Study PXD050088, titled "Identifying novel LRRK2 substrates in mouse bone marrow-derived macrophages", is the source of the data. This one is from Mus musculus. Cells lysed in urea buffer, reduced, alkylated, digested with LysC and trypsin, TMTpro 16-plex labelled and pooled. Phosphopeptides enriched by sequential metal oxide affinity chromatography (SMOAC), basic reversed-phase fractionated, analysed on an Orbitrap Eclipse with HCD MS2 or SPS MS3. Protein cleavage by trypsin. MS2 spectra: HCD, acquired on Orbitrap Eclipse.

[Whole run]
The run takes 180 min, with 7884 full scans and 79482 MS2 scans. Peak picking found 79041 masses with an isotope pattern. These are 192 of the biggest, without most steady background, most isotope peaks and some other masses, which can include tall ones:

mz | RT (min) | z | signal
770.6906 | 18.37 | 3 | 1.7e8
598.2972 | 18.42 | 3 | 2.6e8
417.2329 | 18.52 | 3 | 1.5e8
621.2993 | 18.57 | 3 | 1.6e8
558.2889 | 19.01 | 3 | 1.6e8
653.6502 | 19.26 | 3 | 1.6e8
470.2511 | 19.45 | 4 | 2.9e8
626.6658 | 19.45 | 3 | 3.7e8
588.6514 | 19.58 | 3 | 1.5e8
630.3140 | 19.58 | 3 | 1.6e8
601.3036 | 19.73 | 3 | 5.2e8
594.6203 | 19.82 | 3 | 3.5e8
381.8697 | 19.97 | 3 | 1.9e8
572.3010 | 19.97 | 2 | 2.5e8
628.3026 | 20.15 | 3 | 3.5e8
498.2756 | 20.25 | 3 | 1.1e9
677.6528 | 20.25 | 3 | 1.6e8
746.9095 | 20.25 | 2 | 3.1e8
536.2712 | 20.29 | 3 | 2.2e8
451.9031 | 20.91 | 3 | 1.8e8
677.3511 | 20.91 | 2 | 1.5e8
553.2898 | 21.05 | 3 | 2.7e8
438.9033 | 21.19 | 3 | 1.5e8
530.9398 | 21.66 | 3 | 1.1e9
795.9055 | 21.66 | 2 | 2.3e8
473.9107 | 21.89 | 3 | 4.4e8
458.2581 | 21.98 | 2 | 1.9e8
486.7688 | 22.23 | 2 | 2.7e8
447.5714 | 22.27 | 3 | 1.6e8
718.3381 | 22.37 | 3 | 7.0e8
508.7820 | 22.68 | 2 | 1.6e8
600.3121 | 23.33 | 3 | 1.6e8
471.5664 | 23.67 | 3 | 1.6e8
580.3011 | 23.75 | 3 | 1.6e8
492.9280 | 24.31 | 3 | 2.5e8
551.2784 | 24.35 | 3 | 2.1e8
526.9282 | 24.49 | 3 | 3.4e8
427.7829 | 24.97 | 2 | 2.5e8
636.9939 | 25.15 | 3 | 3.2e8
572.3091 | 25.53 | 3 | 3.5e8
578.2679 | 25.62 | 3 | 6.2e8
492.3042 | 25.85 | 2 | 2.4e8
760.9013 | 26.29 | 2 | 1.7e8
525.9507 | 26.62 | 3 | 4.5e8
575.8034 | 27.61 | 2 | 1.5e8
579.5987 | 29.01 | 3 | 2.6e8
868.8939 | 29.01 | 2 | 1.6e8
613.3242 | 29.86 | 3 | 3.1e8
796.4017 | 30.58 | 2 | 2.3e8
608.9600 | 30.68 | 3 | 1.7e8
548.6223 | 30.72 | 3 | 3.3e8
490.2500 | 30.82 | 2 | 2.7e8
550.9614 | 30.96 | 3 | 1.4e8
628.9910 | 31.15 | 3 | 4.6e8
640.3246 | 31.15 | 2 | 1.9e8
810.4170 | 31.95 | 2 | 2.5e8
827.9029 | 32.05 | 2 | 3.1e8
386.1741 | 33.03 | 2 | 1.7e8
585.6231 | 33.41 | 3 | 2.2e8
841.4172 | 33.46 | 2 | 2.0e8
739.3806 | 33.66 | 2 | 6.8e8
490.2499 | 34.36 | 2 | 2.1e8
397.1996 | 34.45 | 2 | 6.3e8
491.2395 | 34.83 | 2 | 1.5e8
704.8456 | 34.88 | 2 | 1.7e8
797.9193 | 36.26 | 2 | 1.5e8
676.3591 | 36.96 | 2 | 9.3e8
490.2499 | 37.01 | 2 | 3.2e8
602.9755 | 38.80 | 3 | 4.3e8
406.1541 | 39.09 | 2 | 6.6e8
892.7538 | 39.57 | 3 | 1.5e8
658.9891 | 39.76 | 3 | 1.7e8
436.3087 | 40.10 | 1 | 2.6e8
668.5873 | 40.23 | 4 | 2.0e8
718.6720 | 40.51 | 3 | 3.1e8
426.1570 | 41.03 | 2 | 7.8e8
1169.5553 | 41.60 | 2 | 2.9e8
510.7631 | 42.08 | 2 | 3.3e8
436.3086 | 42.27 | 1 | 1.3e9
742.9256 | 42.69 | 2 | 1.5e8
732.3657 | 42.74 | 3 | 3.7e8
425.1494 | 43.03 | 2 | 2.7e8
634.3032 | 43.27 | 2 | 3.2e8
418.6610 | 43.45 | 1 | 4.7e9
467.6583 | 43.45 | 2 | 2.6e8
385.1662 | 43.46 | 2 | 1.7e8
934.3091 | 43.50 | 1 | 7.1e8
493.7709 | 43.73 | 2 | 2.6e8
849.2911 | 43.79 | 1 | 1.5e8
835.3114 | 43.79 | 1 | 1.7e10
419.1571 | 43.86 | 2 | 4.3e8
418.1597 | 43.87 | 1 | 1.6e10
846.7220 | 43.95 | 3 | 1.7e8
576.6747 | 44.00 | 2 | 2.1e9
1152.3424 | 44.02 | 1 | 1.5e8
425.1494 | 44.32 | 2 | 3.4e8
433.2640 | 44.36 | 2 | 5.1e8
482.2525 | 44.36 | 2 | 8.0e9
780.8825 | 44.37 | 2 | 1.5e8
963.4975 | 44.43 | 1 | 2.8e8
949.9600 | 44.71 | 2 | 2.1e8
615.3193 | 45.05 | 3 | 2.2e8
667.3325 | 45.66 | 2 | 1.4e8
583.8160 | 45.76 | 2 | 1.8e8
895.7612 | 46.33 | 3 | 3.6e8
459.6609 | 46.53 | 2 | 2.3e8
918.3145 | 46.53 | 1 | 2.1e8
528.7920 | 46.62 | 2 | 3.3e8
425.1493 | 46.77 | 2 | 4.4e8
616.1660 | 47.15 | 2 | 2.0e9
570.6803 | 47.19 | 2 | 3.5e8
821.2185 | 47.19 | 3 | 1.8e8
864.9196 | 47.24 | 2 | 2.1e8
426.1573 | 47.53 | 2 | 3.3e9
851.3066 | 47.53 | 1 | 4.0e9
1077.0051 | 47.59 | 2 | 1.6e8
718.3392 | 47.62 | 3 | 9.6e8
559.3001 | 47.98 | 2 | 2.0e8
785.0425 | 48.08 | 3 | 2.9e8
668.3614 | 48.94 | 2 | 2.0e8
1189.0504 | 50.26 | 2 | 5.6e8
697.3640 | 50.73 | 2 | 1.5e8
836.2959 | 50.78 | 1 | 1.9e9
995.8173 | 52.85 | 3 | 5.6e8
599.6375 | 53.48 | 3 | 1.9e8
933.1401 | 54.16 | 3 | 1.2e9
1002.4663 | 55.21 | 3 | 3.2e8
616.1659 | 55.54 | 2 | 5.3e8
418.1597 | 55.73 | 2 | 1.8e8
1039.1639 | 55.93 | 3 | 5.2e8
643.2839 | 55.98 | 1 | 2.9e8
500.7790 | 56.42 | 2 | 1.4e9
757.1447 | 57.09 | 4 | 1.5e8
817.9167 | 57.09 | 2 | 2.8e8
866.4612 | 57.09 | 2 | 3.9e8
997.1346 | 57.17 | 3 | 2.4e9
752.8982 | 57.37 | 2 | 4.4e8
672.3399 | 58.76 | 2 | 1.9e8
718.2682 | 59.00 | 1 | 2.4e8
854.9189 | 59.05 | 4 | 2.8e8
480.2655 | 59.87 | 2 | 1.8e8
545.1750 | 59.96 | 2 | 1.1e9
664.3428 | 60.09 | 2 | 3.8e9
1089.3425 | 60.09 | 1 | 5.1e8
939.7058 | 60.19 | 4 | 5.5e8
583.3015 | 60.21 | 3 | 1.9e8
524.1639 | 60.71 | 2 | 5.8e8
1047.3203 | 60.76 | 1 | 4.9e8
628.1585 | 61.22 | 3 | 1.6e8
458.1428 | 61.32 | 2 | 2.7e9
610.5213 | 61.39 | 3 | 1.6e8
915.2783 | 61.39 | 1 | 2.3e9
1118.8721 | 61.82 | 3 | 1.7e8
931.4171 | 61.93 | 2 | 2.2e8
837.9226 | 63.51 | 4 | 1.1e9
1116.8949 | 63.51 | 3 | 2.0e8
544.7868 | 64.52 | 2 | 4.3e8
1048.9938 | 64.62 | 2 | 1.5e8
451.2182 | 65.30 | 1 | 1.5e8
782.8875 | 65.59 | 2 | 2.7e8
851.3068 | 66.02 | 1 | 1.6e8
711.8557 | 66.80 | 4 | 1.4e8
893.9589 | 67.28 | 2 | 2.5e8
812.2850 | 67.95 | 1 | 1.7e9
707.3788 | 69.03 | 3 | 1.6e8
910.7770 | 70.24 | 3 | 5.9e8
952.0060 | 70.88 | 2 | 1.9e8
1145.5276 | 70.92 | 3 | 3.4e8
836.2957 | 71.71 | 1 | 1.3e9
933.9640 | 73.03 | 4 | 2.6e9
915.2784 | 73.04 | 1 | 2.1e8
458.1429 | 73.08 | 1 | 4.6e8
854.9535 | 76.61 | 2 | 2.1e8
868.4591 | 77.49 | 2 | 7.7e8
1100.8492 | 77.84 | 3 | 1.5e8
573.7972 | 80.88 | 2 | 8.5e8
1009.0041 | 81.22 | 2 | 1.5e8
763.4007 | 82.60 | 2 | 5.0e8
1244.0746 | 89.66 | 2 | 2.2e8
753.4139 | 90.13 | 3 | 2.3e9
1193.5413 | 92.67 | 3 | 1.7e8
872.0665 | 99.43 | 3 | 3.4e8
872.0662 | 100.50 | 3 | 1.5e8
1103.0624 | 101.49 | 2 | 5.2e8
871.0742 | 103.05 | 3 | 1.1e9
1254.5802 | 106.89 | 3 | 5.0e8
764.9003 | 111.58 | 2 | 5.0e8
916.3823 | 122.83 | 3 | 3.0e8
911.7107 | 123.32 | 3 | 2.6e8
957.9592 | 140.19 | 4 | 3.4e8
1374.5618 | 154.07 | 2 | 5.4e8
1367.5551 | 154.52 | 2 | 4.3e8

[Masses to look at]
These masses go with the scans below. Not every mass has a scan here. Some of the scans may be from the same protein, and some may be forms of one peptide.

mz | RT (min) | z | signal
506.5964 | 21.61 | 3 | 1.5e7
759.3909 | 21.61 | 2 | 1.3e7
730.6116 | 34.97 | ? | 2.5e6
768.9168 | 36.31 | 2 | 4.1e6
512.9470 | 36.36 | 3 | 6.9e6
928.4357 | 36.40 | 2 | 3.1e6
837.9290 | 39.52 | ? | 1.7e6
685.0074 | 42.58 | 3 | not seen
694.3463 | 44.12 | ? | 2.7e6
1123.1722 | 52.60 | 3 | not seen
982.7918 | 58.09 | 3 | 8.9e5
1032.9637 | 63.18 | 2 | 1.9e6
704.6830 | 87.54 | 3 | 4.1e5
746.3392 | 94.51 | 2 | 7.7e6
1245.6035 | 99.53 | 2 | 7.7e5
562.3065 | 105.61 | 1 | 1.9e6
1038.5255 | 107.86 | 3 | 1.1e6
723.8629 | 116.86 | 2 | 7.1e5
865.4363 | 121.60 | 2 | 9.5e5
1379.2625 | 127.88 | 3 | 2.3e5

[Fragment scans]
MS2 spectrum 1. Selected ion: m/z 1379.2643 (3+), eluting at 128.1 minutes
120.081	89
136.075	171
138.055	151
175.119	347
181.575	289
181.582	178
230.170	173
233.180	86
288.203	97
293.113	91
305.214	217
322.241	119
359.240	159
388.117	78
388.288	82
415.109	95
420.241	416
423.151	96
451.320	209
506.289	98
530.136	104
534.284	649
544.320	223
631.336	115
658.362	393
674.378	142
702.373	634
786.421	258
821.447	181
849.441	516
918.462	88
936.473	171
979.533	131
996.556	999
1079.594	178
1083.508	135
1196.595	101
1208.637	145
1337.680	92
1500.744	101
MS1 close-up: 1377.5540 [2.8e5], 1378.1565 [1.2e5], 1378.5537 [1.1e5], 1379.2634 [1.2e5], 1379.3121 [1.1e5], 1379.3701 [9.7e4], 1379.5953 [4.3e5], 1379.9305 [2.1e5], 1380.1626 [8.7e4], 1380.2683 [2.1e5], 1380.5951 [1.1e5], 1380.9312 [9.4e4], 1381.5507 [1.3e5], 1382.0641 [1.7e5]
Assignment: (+304.21)-DNPAFSM(+15.99)LNDS(+79.97)DDDVIYGSDYEEM(+15.99)PLQNGQAIR
Probability: 50%
Could also be: (+304.21)-DNPAFSM(+15.99)LNDSDDDVIYGS(+79.97)DYEEM(+15.99)PLQNGQAIR (25%); (+304.21)-DNPAFSM(+15.99)LNDSDDDVIYGSDY(+79.97)EEM(+15.99)PLQNGQAIR (10%); (+304.21)-DNPAFSM(+15.99)LNDSDDDVIY(+79.97)GSDYEEM(+15.99)PLQNGQAIR (5%)
Source protein: Transmembrane protein 181A (Tmem181a, A0A338P7C9)
Peak annotations for the leading candidate: y1 at 175.12, y2 at 288.20, y3 at 359.24, y5 at 544.32, y6 at 658.36, y7 at 786.42, y9 at 996.56, b1 at 420.24, b2 at 534.28, b3 at 631.34, b4 at 702.37, b5 at 849.44, b6 at 936.47, b7 at 1083.51, b8 at 1196.60, y9-NH3 at 979.53, y10-CH4SO at 1079.59, y11-CH4SO at 1208.64, y12-CH4SO at 1337.68, y13-CH4SO at 1500.74, b6-H2O at 918.46, a2 at 506.29, a4 at 674.38, a5 at 821.45, int YE at 293.11, int YGSD at 423.15, Imm-F at 120.08, Imm-Y at 136.08, intact tag at 305.21

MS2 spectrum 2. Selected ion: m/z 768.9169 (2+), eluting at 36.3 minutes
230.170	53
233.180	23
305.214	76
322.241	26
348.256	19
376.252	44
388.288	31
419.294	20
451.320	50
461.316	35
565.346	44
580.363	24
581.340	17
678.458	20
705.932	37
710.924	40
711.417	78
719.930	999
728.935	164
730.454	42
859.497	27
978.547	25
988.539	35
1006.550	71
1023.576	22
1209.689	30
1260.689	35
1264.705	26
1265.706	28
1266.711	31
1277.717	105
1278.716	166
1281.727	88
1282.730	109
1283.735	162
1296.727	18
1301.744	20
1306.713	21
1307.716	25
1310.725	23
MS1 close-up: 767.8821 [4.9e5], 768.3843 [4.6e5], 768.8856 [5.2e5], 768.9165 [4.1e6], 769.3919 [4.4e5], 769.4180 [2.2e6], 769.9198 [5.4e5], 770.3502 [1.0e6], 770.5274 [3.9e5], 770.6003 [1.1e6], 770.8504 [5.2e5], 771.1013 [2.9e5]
Assignment: (+304.21)-RS(+79.97)LSEEK(+304.21)
Probability: 50%
Could also be: (+304.21)-RSLS(+79.97)EEK(+304.21) (45%)
Source protein: Microtubule-associated serine/threonine-protein kinase 2 (Mast2, Q60592) (or a close relative)
Peak annotations for the leading candidate: y1 at 451.32, y2 at 580.36, b1 at 461.32, y6-H3PO4 at 978.55, b4-H3PO4 at 730.45, b5-H3PO4 at 859.50, b6-H3PO4 at 988.54, prec-H3PO4^2 at 719.93, intact tag at 305.21

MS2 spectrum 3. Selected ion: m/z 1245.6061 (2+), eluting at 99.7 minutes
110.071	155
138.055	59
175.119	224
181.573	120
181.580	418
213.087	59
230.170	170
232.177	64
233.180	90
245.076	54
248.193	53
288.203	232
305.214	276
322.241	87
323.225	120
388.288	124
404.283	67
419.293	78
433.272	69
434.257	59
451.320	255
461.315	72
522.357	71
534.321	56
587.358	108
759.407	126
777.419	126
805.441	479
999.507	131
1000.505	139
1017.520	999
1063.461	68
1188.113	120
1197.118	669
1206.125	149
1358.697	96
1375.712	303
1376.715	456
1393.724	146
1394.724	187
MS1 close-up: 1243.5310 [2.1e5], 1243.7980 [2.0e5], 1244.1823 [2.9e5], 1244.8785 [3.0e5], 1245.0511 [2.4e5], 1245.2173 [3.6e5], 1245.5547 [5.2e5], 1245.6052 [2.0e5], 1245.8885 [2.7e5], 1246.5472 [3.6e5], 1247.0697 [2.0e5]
Assignment: (+304.21)-RGSGDTS(+79.97)SLIDPDTSLSELR
Probability: 25%
Could also be: (+304.21)-RGSGDTSS(+79.97)LIDPDTSLSELR (20%); (+304.21)-RGS(+79.97)GDTSSLIDPDTSLSELR (20%); (+304.21)-RGSGDT(+79.97)SSLIDPDTSLSELR (15%)
Source protein: Leucine-rich repeat flightless-interacting protein 2 (Lrrfip2, A0A668KLE1)
Peak annotations for the leading candidate: y1 at 175.12, y2 at 288.20, y7 at 805.44, y9 at 1017.52, b1 at 461.32, b5 at 777.42, y9-H2O at 999.51, b3-H2O at 587.36, b5-H2O at 759.41, b11-H3PO4 at 1375.71, int DP at 213.09, intact tag at 305.21, y9-H2O M+1 at 1000.51, b11-H3PO4 M+1 at 1376.72

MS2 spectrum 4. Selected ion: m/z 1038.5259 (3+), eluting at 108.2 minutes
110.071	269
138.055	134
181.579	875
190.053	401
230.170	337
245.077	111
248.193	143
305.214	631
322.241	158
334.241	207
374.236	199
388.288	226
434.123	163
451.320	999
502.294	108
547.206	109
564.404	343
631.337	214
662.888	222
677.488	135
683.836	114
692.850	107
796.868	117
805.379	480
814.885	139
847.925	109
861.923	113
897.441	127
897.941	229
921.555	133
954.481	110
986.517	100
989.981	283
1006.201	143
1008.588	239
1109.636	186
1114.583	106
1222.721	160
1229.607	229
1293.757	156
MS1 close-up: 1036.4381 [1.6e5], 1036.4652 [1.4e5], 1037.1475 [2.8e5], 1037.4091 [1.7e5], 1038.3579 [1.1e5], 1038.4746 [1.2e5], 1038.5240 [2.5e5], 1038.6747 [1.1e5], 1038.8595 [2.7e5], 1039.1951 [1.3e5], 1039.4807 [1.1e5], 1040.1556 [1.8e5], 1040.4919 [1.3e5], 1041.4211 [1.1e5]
Assignment: (+304.21)-S(+79.97)QELGGQQDHQDLALTSDELLK(+304.21)
Probability: 99%
Could also be: -
Source protein: Microtubule-associated serine/threonine-protein kinase 2 (Mast2, Q60592)
Peak annotations: y1 at 451.32, y2 at 564.40, y3 at 677.49, y5 at 921.56, y6 at 1008.59, y7 at 1109.64, y8 at 1222.72, y9 at 1293.76, b2-H3PO4 at 502.29, b3-H3PO4 at 631.34, b7-H3PO4 at 986.52, b8-H3PO4 at 1114.58, b9-H3PO4 at 1229.61, b10-H3PO4^2 at 683.84, b12-H3PO4^2 at 805.38, b13-H3PO4^2 at 861.92, b14-H3PO4^2 at 897.44, int DE at 245.08, Imm-H at 110.07, intact tag at 305.21, b14-H3PO4^2 M+1 at 897.94

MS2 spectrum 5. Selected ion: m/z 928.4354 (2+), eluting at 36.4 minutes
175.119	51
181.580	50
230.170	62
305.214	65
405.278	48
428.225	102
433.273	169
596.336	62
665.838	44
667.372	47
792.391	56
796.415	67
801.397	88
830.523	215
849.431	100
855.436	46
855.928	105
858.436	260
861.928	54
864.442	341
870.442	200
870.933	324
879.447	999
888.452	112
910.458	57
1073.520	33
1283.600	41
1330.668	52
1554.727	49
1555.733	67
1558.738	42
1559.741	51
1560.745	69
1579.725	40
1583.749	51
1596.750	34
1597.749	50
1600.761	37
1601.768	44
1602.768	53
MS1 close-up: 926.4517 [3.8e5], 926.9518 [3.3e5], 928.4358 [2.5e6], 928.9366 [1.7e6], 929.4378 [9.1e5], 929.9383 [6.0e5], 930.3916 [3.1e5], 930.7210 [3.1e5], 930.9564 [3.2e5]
Assignment: (+304.21)-QYAENYTRPSS(+79.97)R
Probability: 65%
Could also be: (+304.21)-QYAENYTRPS(+79.97)SR (35%)
Source protein: Leucine-rich repeat flightless-interacting protein 2 (Lrrfip2, A0A668KLE1)
Peak annotations for the leading candidate: y1 at 175.12, b1 at 433.27, b2 at 596.34, b3 at 667.37, b4 at 796.42, b5 at 910.46, b6 at 1073.52, b8 at 1330.67, b8^2 at 665.84, y4-H3PO4 at 428.23, b11-H3PO4^2 at 792.39, a1 at 405.28, prec-H3PO4^2 at 879.45, intact tag at 305.21

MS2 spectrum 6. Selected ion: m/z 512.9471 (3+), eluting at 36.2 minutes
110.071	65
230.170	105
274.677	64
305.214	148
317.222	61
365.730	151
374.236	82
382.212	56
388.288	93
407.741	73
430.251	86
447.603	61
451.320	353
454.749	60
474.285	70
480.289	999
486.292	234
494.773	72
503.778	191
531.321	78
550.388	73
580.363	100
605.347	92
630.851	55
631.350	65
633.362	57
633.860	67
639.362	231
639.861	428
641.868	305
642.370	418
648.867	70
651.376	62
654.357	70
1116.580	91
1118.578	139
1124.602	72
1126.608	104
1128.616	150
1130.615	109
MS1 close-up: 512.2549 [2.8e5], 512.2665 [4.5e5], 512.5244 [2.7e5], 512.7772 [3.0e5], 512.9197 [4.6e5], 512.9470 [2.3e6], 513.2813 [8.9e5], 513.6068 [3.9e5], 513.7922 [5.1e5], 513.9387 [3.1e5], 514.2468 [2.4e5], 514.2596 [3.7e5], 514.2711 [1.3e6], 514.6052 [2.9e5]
Assignment: (+304.21)-RSLS(+79.97)EEK(+304.21)
Probability: 90%
Could also be: -
Source protein: Microtubule-associated serine/threonine-protein kinase 2 (Mast2, Q60592) (or a close relative)
Peak annotations: y1 at 451.32, y2 at 580.36, b2^2 at 274.68, b2-NH3 at 531.32, b4-H3PO4^2 at 365.73, b5-H3PO4^2 at 430.25, b6-H3PO4^2 at 494.77, prec-H3PO4^3 at 480.29, intact tag at 305.21

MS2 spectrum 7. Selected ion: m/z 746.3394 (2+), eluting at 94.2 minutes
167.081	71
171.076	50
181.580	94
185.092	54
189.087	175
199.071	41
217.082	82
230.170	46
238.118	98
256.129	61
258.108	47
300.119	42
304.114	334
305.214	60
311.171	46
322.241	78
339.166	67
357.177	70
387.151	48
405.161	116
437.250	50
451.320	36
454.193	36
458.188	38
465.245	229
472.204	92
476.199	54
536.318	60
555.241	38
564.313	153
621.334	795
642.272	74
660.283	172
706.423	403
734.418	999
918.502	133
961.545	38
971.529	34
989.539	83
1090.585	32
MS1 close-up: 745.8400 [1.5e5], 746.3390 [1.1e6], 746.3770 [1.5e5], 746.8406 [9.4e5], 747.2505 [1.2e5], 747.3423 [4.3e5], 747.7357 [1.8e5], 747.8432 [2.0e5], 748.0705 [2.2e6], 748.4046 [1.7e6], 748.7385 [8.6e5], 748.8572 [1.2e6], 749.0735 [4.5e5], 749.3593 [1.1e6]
Assignment: (+304.21)-C(+57.02)VGLPSATDT(+79.97)S
Probability: 55%
Could also be: (+304.21)-C(+57.02)VGLPSATDTS(+79.97) (40%)
Source protein: Thioredoxin-related transmembrane protein 1 (Tmx1, Q8VBT0)
Peak annotations for the leading candidate: b1 at 465.25, b2 at 564.31, b3 at 621.33, b4 at 734.42, b6 at 918.50, b7 at 989.54, b8 at 1090.59, y2-H3PO4 at 189.09, y3-H3PO4 at 304.11, y4-H3PO4 at 405.16, y5-H3PO4 at 476.20, y7-H3PO4 at 660.28, b7-H2O at 971.53, a1 at 437.25, a2 at 536.32, a4 at 706.42, a7 at 961.55, int PS-H2O at 167.08, int PS at 185.09, int TD-H2O at 199.07, int TD at 217.08, int PSA-H2O at 238.12, int PSA at 256.13, int PSAT at 357.18, int PSATD at 472.20, intact tag at 305.21

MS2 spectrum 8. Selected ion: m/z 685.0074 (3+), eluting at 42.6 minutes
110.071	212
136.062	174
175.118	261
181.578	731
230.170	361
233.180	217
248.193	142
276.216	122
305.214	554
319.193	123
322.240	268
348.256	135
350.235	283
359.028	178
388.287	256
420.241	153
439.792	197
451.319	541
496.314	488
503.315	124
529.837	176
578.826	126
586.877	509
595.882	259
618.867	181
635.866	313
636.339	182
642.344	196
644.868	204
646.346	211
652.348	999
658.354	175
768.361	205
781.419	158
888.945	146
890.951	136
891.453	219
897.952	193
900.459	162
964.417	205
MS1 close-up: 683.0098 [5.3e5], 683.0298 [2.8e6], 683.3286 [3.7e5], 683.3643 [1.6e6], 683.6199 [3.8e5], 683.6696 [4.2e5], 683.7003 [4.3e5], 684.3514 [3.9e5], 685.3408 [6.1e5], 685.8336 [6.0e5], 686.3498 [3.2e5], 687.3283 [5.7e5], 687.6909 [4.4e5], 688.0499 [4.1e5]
Assignment: (+304.21)-DDSEGSS(+79.97)PSSLRK(+304.21)
Probability: 35%
Could also be: (+304.21)-DDS(+79.97)EGSSPSSLRK(+304.21) (35%); (+304.21)-DDSEGS(+79.97)SPSSLRK(+304.21) (20%)
Source protein: Centrosome-associated protein 350 (Cep350, E9Q309)
Peak annotations for the leading candidate: y1 at 451.32, y6^2 at 496.31, b1 at 420.24, b7-H3PO4 at 964.42, prec-H3PO4^3 at 652.35, intact tag at 305.21

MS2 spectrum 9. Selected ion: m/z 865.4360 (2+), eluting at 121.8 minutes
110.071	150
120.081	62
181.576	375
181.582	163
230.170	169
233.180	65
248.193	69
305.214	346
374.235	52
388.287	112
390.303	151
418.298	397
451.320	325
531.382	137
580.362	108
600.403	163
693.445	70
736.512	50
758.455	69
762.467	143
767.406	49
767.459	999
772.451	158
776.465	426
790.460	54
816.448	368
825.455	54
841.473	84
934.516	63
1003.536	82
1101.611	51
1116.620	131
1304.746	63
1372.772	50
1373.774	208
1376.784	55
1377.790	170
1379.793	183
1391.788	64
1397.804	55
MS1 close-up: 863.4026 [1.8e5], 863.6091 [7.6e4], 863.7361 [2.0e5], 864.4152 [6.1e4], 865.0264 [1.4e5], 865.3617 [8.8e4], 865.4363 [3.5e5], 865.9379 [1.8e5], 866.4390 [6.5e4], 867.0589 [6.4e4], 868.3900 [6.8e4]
Assignment: (+304.21)-LLS(+79.97)GDS(+79.97)IEK(+304.21)
Probability: 99%
Could also be: -
Source protein: Microtubule-associated serine/threonine-protein kinase 2 (Mast2, Q60592)
Peak annotations: y1 at 451.32, y2 at 580.36, y3 at 693.45, b1 at 418.30, b2 at 531.38, y4-H3PO4 at 762.47, y6-H3PO4 at 934.52, b3-H3PO4 at 600.40, b5-H3PO4 at 772.45, a1 at 390.30, prec-H3PO4^2 at 816.45, intact tag at 305.21

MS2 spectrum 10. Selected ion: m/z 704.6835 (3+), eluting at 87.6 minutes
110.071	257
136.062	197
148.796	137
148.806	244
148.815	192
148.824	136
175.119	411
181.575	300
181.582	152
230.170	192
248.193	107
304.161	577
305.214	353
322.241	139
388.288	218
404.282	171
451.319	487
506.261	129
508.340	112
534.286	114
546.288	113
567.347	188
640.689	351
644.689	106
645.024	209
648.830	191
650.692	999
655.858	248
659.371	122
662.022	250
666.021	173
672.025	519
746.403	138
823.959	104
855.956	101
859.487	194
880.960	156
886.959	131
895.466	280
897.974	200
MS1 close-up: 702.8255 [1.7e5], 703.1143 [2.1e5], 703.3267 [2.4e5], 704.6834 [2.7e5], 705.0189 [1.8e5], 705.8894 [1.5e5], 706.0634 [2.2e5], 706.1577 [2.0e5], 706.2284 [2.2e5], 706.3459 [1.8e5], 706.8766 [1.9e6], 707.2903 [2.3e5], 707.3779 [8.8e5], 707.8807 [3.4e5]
Assignment: (+304.21)-VYSS(+79.97)M(+15.99)ERLSLLEER
Probability: 50%
Could also be: (+304.21)-VYS(+79.97)SM(+15.99)ERLSLLEER (45%)
Source protein: Microtubule-associated serine/threonine-protein kinase 2 (Mast2, Q60592)
Peak annotations for the leading candidate: y1 at 175.12, y2 at 304.16, y4 at 546.29, y5 at 659.37, y6 at 746.40, y7 at 859.49, b1 at 404.28, b2 at 567.35, b12-H3PO4^2 at 855.96, prec-H3PO4^3 at 672.03, intact tag at 305.21

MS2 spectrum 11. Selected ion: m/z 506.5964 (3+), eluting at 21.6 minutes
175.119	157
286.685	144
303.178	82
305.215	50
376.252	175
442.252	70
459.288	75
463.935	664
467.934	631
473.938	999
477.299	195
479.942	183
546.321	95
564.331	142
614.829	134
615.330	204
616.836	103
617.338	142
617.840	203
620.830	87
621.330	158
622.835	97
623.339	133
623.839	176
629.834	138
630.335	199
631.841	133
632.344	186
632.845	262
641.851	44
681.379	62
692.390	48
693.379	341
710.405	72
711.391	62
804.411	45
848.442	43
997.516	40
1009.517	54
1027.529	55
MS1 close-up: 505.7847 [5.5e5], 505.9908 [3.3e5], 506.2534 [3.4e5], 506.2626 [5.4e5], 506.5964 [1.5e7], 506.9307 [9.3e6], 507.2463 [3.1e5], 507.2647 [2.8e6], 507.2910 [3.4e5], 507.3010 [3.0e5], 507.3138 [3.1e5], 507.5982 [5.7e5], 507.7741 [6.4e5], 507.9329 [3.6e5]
Assignment: (+304.21)-ATSQSS(+79.97)IRQR
Probability: 65%
Could also be: (+304.21)-ATSQS(+79.97)SIRQR (30%)
Source protein: Thioredoxin-related transmembrane protein 1 (Tmx1, Q8VBT0)
Peak annotations for the leading candidate: y1 at 175.12, y2 at 303.18, y4^2 at 286.69, b1 at 376.25, b2 at 477.30, b3 at 564.33, b4 at 692.39, y3-NH3 at 442.25, b2-H2O at 459.29, b3-H2O at 546.32, b6-H3PO4 at 848.44, prec-H3PO4^3 at 473.94, intact tag at 305.22

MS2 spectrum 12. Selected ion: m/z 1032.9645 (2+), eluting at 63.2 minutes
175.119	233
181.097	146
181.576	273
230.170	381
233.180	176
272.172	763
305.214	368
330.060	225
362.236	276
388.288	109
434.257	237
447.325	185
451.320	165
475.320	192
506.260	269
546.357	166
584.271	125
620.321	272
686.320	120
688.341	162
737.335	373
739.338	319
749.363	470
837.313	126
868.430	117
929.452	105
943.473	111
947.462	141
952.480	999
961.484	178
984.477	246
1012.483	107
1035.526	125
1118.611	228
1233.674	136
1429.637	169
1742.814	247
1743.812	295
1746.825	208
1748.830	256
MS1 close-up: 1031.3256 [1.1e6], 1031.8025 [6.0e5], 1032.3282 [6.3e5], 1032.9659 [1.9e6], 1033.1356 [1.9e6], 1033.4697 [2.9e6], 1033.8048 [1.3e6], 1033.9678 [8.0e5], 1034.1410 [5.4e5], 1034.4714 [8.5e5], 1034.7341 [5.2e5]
Assignment: (+304.21)-GIASEEGSPM(+15.99)PSYS(+79.97)PR
Probability: 80%
Could also be: (+304.21)-GIASEEGSPM(+15.99)PS(+79.97)YSPR (5%)
Source protein: Centrosome-associated protein 350 (Cep350, E9Q309)
Peak annotations for the leading candidate: y1 at 175.12, y2 at 272.17, b1 at 362.24, b2 at 475.32, b3 at 546.36, b8 at 1035.53, y6-H3PO4 at 688.34, a2 at 447.33, intact tag at 305.21

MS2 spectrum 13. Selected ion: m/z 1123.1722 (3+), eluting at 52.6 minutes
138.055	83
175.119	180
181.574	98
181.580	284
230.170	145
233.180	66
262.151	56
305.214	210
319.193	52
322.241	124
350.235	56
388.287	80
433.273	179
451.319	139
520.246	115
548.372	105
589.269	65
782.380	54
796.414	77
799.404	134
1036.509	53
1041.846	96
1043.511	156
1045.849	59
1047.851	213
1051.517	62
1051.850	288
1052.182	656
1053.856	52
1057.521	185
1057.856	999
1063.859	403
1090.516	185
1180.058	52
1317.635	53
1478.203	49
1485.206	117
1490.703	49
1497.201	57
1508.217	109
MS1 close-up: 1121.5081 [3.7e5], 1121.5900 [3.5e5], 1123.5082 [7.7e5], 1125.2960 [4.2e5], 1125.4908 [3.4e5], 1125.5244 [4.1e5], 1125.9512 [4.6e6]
Assignment: (+304.21)-QYAENYTRPSS(+79.97)RNSASATTPLS(+79.97)GNSSR picked at isotope +1
Probability: 15%
Could also be: (+304.21)-QYAENYT(+79.97)RPSSRNSASATTPLS(+79.97)GNSSR picked at isotope +1 (15%); (+304.21)-QYAENYTRPS(+79.97)SRNSASATTPLS(+79.97)GNSSR picked at isotope +1 (15%); (+304.21)-QYAENY(+79.97)TRPSSRNSASATTPLS(+79.97)GNSSR picked at isotope +1 (10%); another sequence or form (45%)
Source protein: Leucine-rich repeat flightless-interacting protein 2 (Lrrfip2, A0A668KLE1), if the peptide is right
Peak annotations for the leading candidate: y1 at 175.12, y2 at 262.15, y5 at 520.25, b1 at 433.27, b4 at 796.41, y6-H3PO4 at 589.27, y8-H3PO4 at 799.40, y14-H3PO4 at 1317.64, intact tag at 305.21

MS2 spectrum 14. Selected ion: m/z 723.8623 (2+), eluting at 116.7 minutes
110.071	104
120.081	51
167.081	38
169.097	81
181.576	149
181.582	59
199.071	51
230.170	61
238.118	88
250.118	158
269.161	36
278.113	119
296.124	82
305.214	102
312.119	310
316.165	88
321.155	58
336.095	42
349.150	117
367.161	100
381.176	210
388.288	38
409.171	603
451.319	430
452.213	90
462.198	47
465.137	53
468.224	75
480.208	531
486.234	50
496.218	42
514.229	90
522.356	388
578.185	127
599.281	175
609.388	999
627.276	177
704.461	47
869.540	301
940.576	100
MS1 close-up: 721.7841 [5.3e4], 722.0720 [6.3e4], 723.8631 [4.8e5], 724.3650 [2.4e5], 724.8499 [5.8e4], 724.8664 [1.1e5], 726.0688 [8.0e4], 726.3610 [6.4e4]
Assignment: (+42.01)-AES(+79.97)PAFLSAK(+304.21)
Probability: 99%
Could also be: -
Source protein: Damage-control phosphatase ARMT1 (Armt1, A6H630)
Peak annotations: y1 at 451.32, y2 at 522.36, y3 at 609.39, y5 at 869.54, y6 at 940.58, b5 at 578.19, y4-H2O at 704.46, b3-H3PO4 at 312.12, b4-H3PO4 at 409.17, b5-H3PO4 at 480.21, b6-H3PO4 at 627.28, int PA at 169.10, int PAF at 316.17, int S(+79.97)PA at 336.10, int ES(+79.97)PA at 465.14, Imm-F at 120.08, intact tag at 305.21

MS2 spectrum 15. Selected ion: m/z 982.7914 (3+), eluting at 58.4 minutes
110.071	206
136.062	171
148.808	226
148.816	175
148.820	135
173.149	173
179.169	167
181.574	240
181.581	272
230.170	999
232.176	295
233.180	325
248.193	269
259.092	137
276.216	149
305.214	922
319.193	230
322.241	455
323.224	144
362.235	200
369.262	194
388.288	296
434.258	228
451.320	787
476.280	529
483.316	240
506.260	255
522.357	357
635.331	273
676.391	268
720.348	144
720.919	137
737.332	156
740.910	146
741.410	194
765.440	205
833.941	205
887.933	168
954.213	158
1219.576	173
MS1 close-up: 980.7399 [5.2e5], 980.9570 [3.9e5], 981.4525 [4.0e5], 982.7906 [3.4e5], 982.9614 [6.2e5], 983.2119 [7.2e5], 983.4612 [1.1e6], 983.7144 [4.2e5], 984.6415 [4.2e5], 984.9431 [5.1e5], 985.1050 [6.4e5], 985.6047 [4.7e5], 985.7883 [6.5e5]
Assignment: (+304.21)-K(+304.21)VEEEQEADEEDVSEEEAED
Probability: 60%
Could also be: another sequence or form (40%)
Source protein: Thioredoxin-related transmembrane protein 1 (Tmx1, Q8VBT0), if the peptide is right
Peak annotations: b1^2 at 369.26, b3^2 at 483.32, b6^2 at 676.39, b7^2 at 740.91, b9^2 at 833.94, intact tag at 305.21, b7^2 M+1 at 741.41

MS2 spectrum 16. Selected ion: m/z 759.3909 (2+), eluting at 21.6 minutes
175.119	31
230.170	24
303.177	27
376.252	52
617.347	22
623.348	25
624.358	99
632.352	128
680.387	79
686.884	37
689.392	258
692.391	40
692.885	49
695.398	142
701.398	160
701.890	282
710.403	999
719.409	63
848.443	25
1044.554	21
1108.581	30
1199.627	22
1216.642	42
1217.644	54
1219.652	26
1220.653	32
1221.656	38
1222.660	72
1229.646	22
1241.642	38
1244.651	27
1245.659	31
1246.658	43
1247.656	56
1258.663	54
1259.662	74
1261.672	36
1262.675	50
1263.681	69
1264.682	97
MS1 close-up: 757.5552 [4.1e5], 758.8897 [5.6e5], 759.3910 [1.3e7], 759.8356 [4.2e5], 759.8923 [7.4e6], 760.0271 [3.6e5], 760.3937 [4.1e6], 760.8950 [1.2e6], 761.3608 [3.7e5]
Assignment: (+304.21)-ATSQSS(+79.97)IRQR
Probability: 50%
Could also be: (+304.21)-ATSQS(+79.97)SIRQR (50%)
Source protein: Thioredoxin-related transmembrane protein 1 (Tmx1, Q8VBT0)
Peak annotations for the leading candidate: y1 at 175.12, y2 at 303.18, b1 at 376.25, b4 at 692.39, y9-H3PO4 at 1044.55, b6-H3PO4 at 848.44, b9-H3PO4^2 at 623.35, prec-H3PO4^2 at 710.40

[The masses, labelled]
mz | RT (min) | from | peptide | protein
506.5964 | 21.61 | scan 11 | (+304.21)-ATSQSS(+79.97)IRQR (site uncertain) | Tmx1
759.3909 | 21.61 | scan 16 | (+304.21)-ATSQSS(+79.97)IRQR (site uncertain) | Tmx1
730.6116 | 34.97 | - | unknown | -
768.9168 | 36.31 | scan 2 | (+304.21)-RS(+79.97)LSEEK(+304.21) (site uncertain) | Mast2 (or a close relative)
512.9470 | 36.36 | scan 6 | (+304.21)-RSLS(+79.97)EEK(+304.21) | Mast2 (or a close relative)
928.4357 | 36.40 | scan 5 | (+304.21)-QYAENYTRPSS(+79.97)R (site uncertain) | Lrrfip2
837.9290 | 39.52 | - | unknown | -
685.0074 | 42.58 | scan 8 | (+304.21)-DDSEGSS(+79.97)PSSLRK(+304.21) (site uncertain) | Cep350
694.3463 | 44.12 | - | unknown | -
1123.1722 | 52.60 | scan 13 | (+304.21)-QYAENYTRPSS(+79.97)RNSASATTPLS(+79.97)GNSSR picked at isotope +1 (only a guess) | Lrrfip2, if the peptide is right
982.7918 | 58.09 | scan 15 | (+304.21)-K(+304.21)VEEEQEADEEDVSEEEAED (uncertain) | Tmx1, if the peptide is right
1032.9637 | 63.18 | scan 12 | (+304.21)-GIASEEGSPM(+15.99)PSYS(+79.97)PR (site uncertain) | Cep350
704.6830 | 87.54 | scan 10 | (+304.21)-VYSS(+79.97)M(+15.99)ERLSLLEER (site uncertain) | Mast2
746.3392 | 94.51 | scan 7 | (+304.21)-C(+57.02)VGLPSATDT(+79.97)S (site uncertain) | Tmx1
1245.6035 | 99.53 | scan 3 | (+304.21)-RGSGDTS(+79.97)SLIDPDTSLSELR (site uncertain) | Lrrfip2
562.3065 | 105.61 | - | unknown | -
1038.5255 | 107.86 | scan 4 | (+304.21)-S(+79.97)QELGGQQDHQDLALTSDELLK(+304.21) | Mast2
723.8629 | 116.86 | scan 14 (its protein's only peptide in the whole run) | (+42.01)-AES(+79.97)PAFLSAK(+304.21) | Armt1 (rests on one peptide)
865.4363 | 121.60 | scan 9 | (+304.21)-LLS(+79.97)GDS(+79.97)IEK(+304.21) | Mast2
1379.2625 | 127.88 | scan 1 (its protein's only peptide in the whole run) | (+304.21)-DNPAFSM(+15.99)LNDS(+79.97)DDDVIYGSDYEEM(+15.99)PLQNGQAIR (site uncertain) | Tmem181a (rests on one peptide)

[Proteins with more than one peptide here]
- Scans 2, 4, 6, 9 and 10: 4 peptides of Microtubule-associated serine/threonine-protein kinase 2 (Mast2, Q60592). These scans cover residues 793-806, 814-820, 968-976 and 1711-1732 of its 1734 residues. 1 of the peptides could also come from a close relative.
- Scans 3 and 5: 2 peptides of Leucine-rich repeat flightless-interacting protein 2 (Lrrfip2, A0A668KLE1). These scans cover residues 300-311 and 327-346 of its 722 residues. Scan 13 may belong here too.
- Scans 7, 11 and 16: 2 peptides of Thioredoxin-related transmembrane protein 1 (Tmx1, Q8VBT0). These scans cover residues 258-278 of its 278 residues. Scan 15 may belong here too.
- Scans 8 and 12: 2 peptides of Centrosome-associated protein 350 (Cep350, E9Q309). These scans cover residues 1917-1932 and 2385-2397 of its 3095 residues.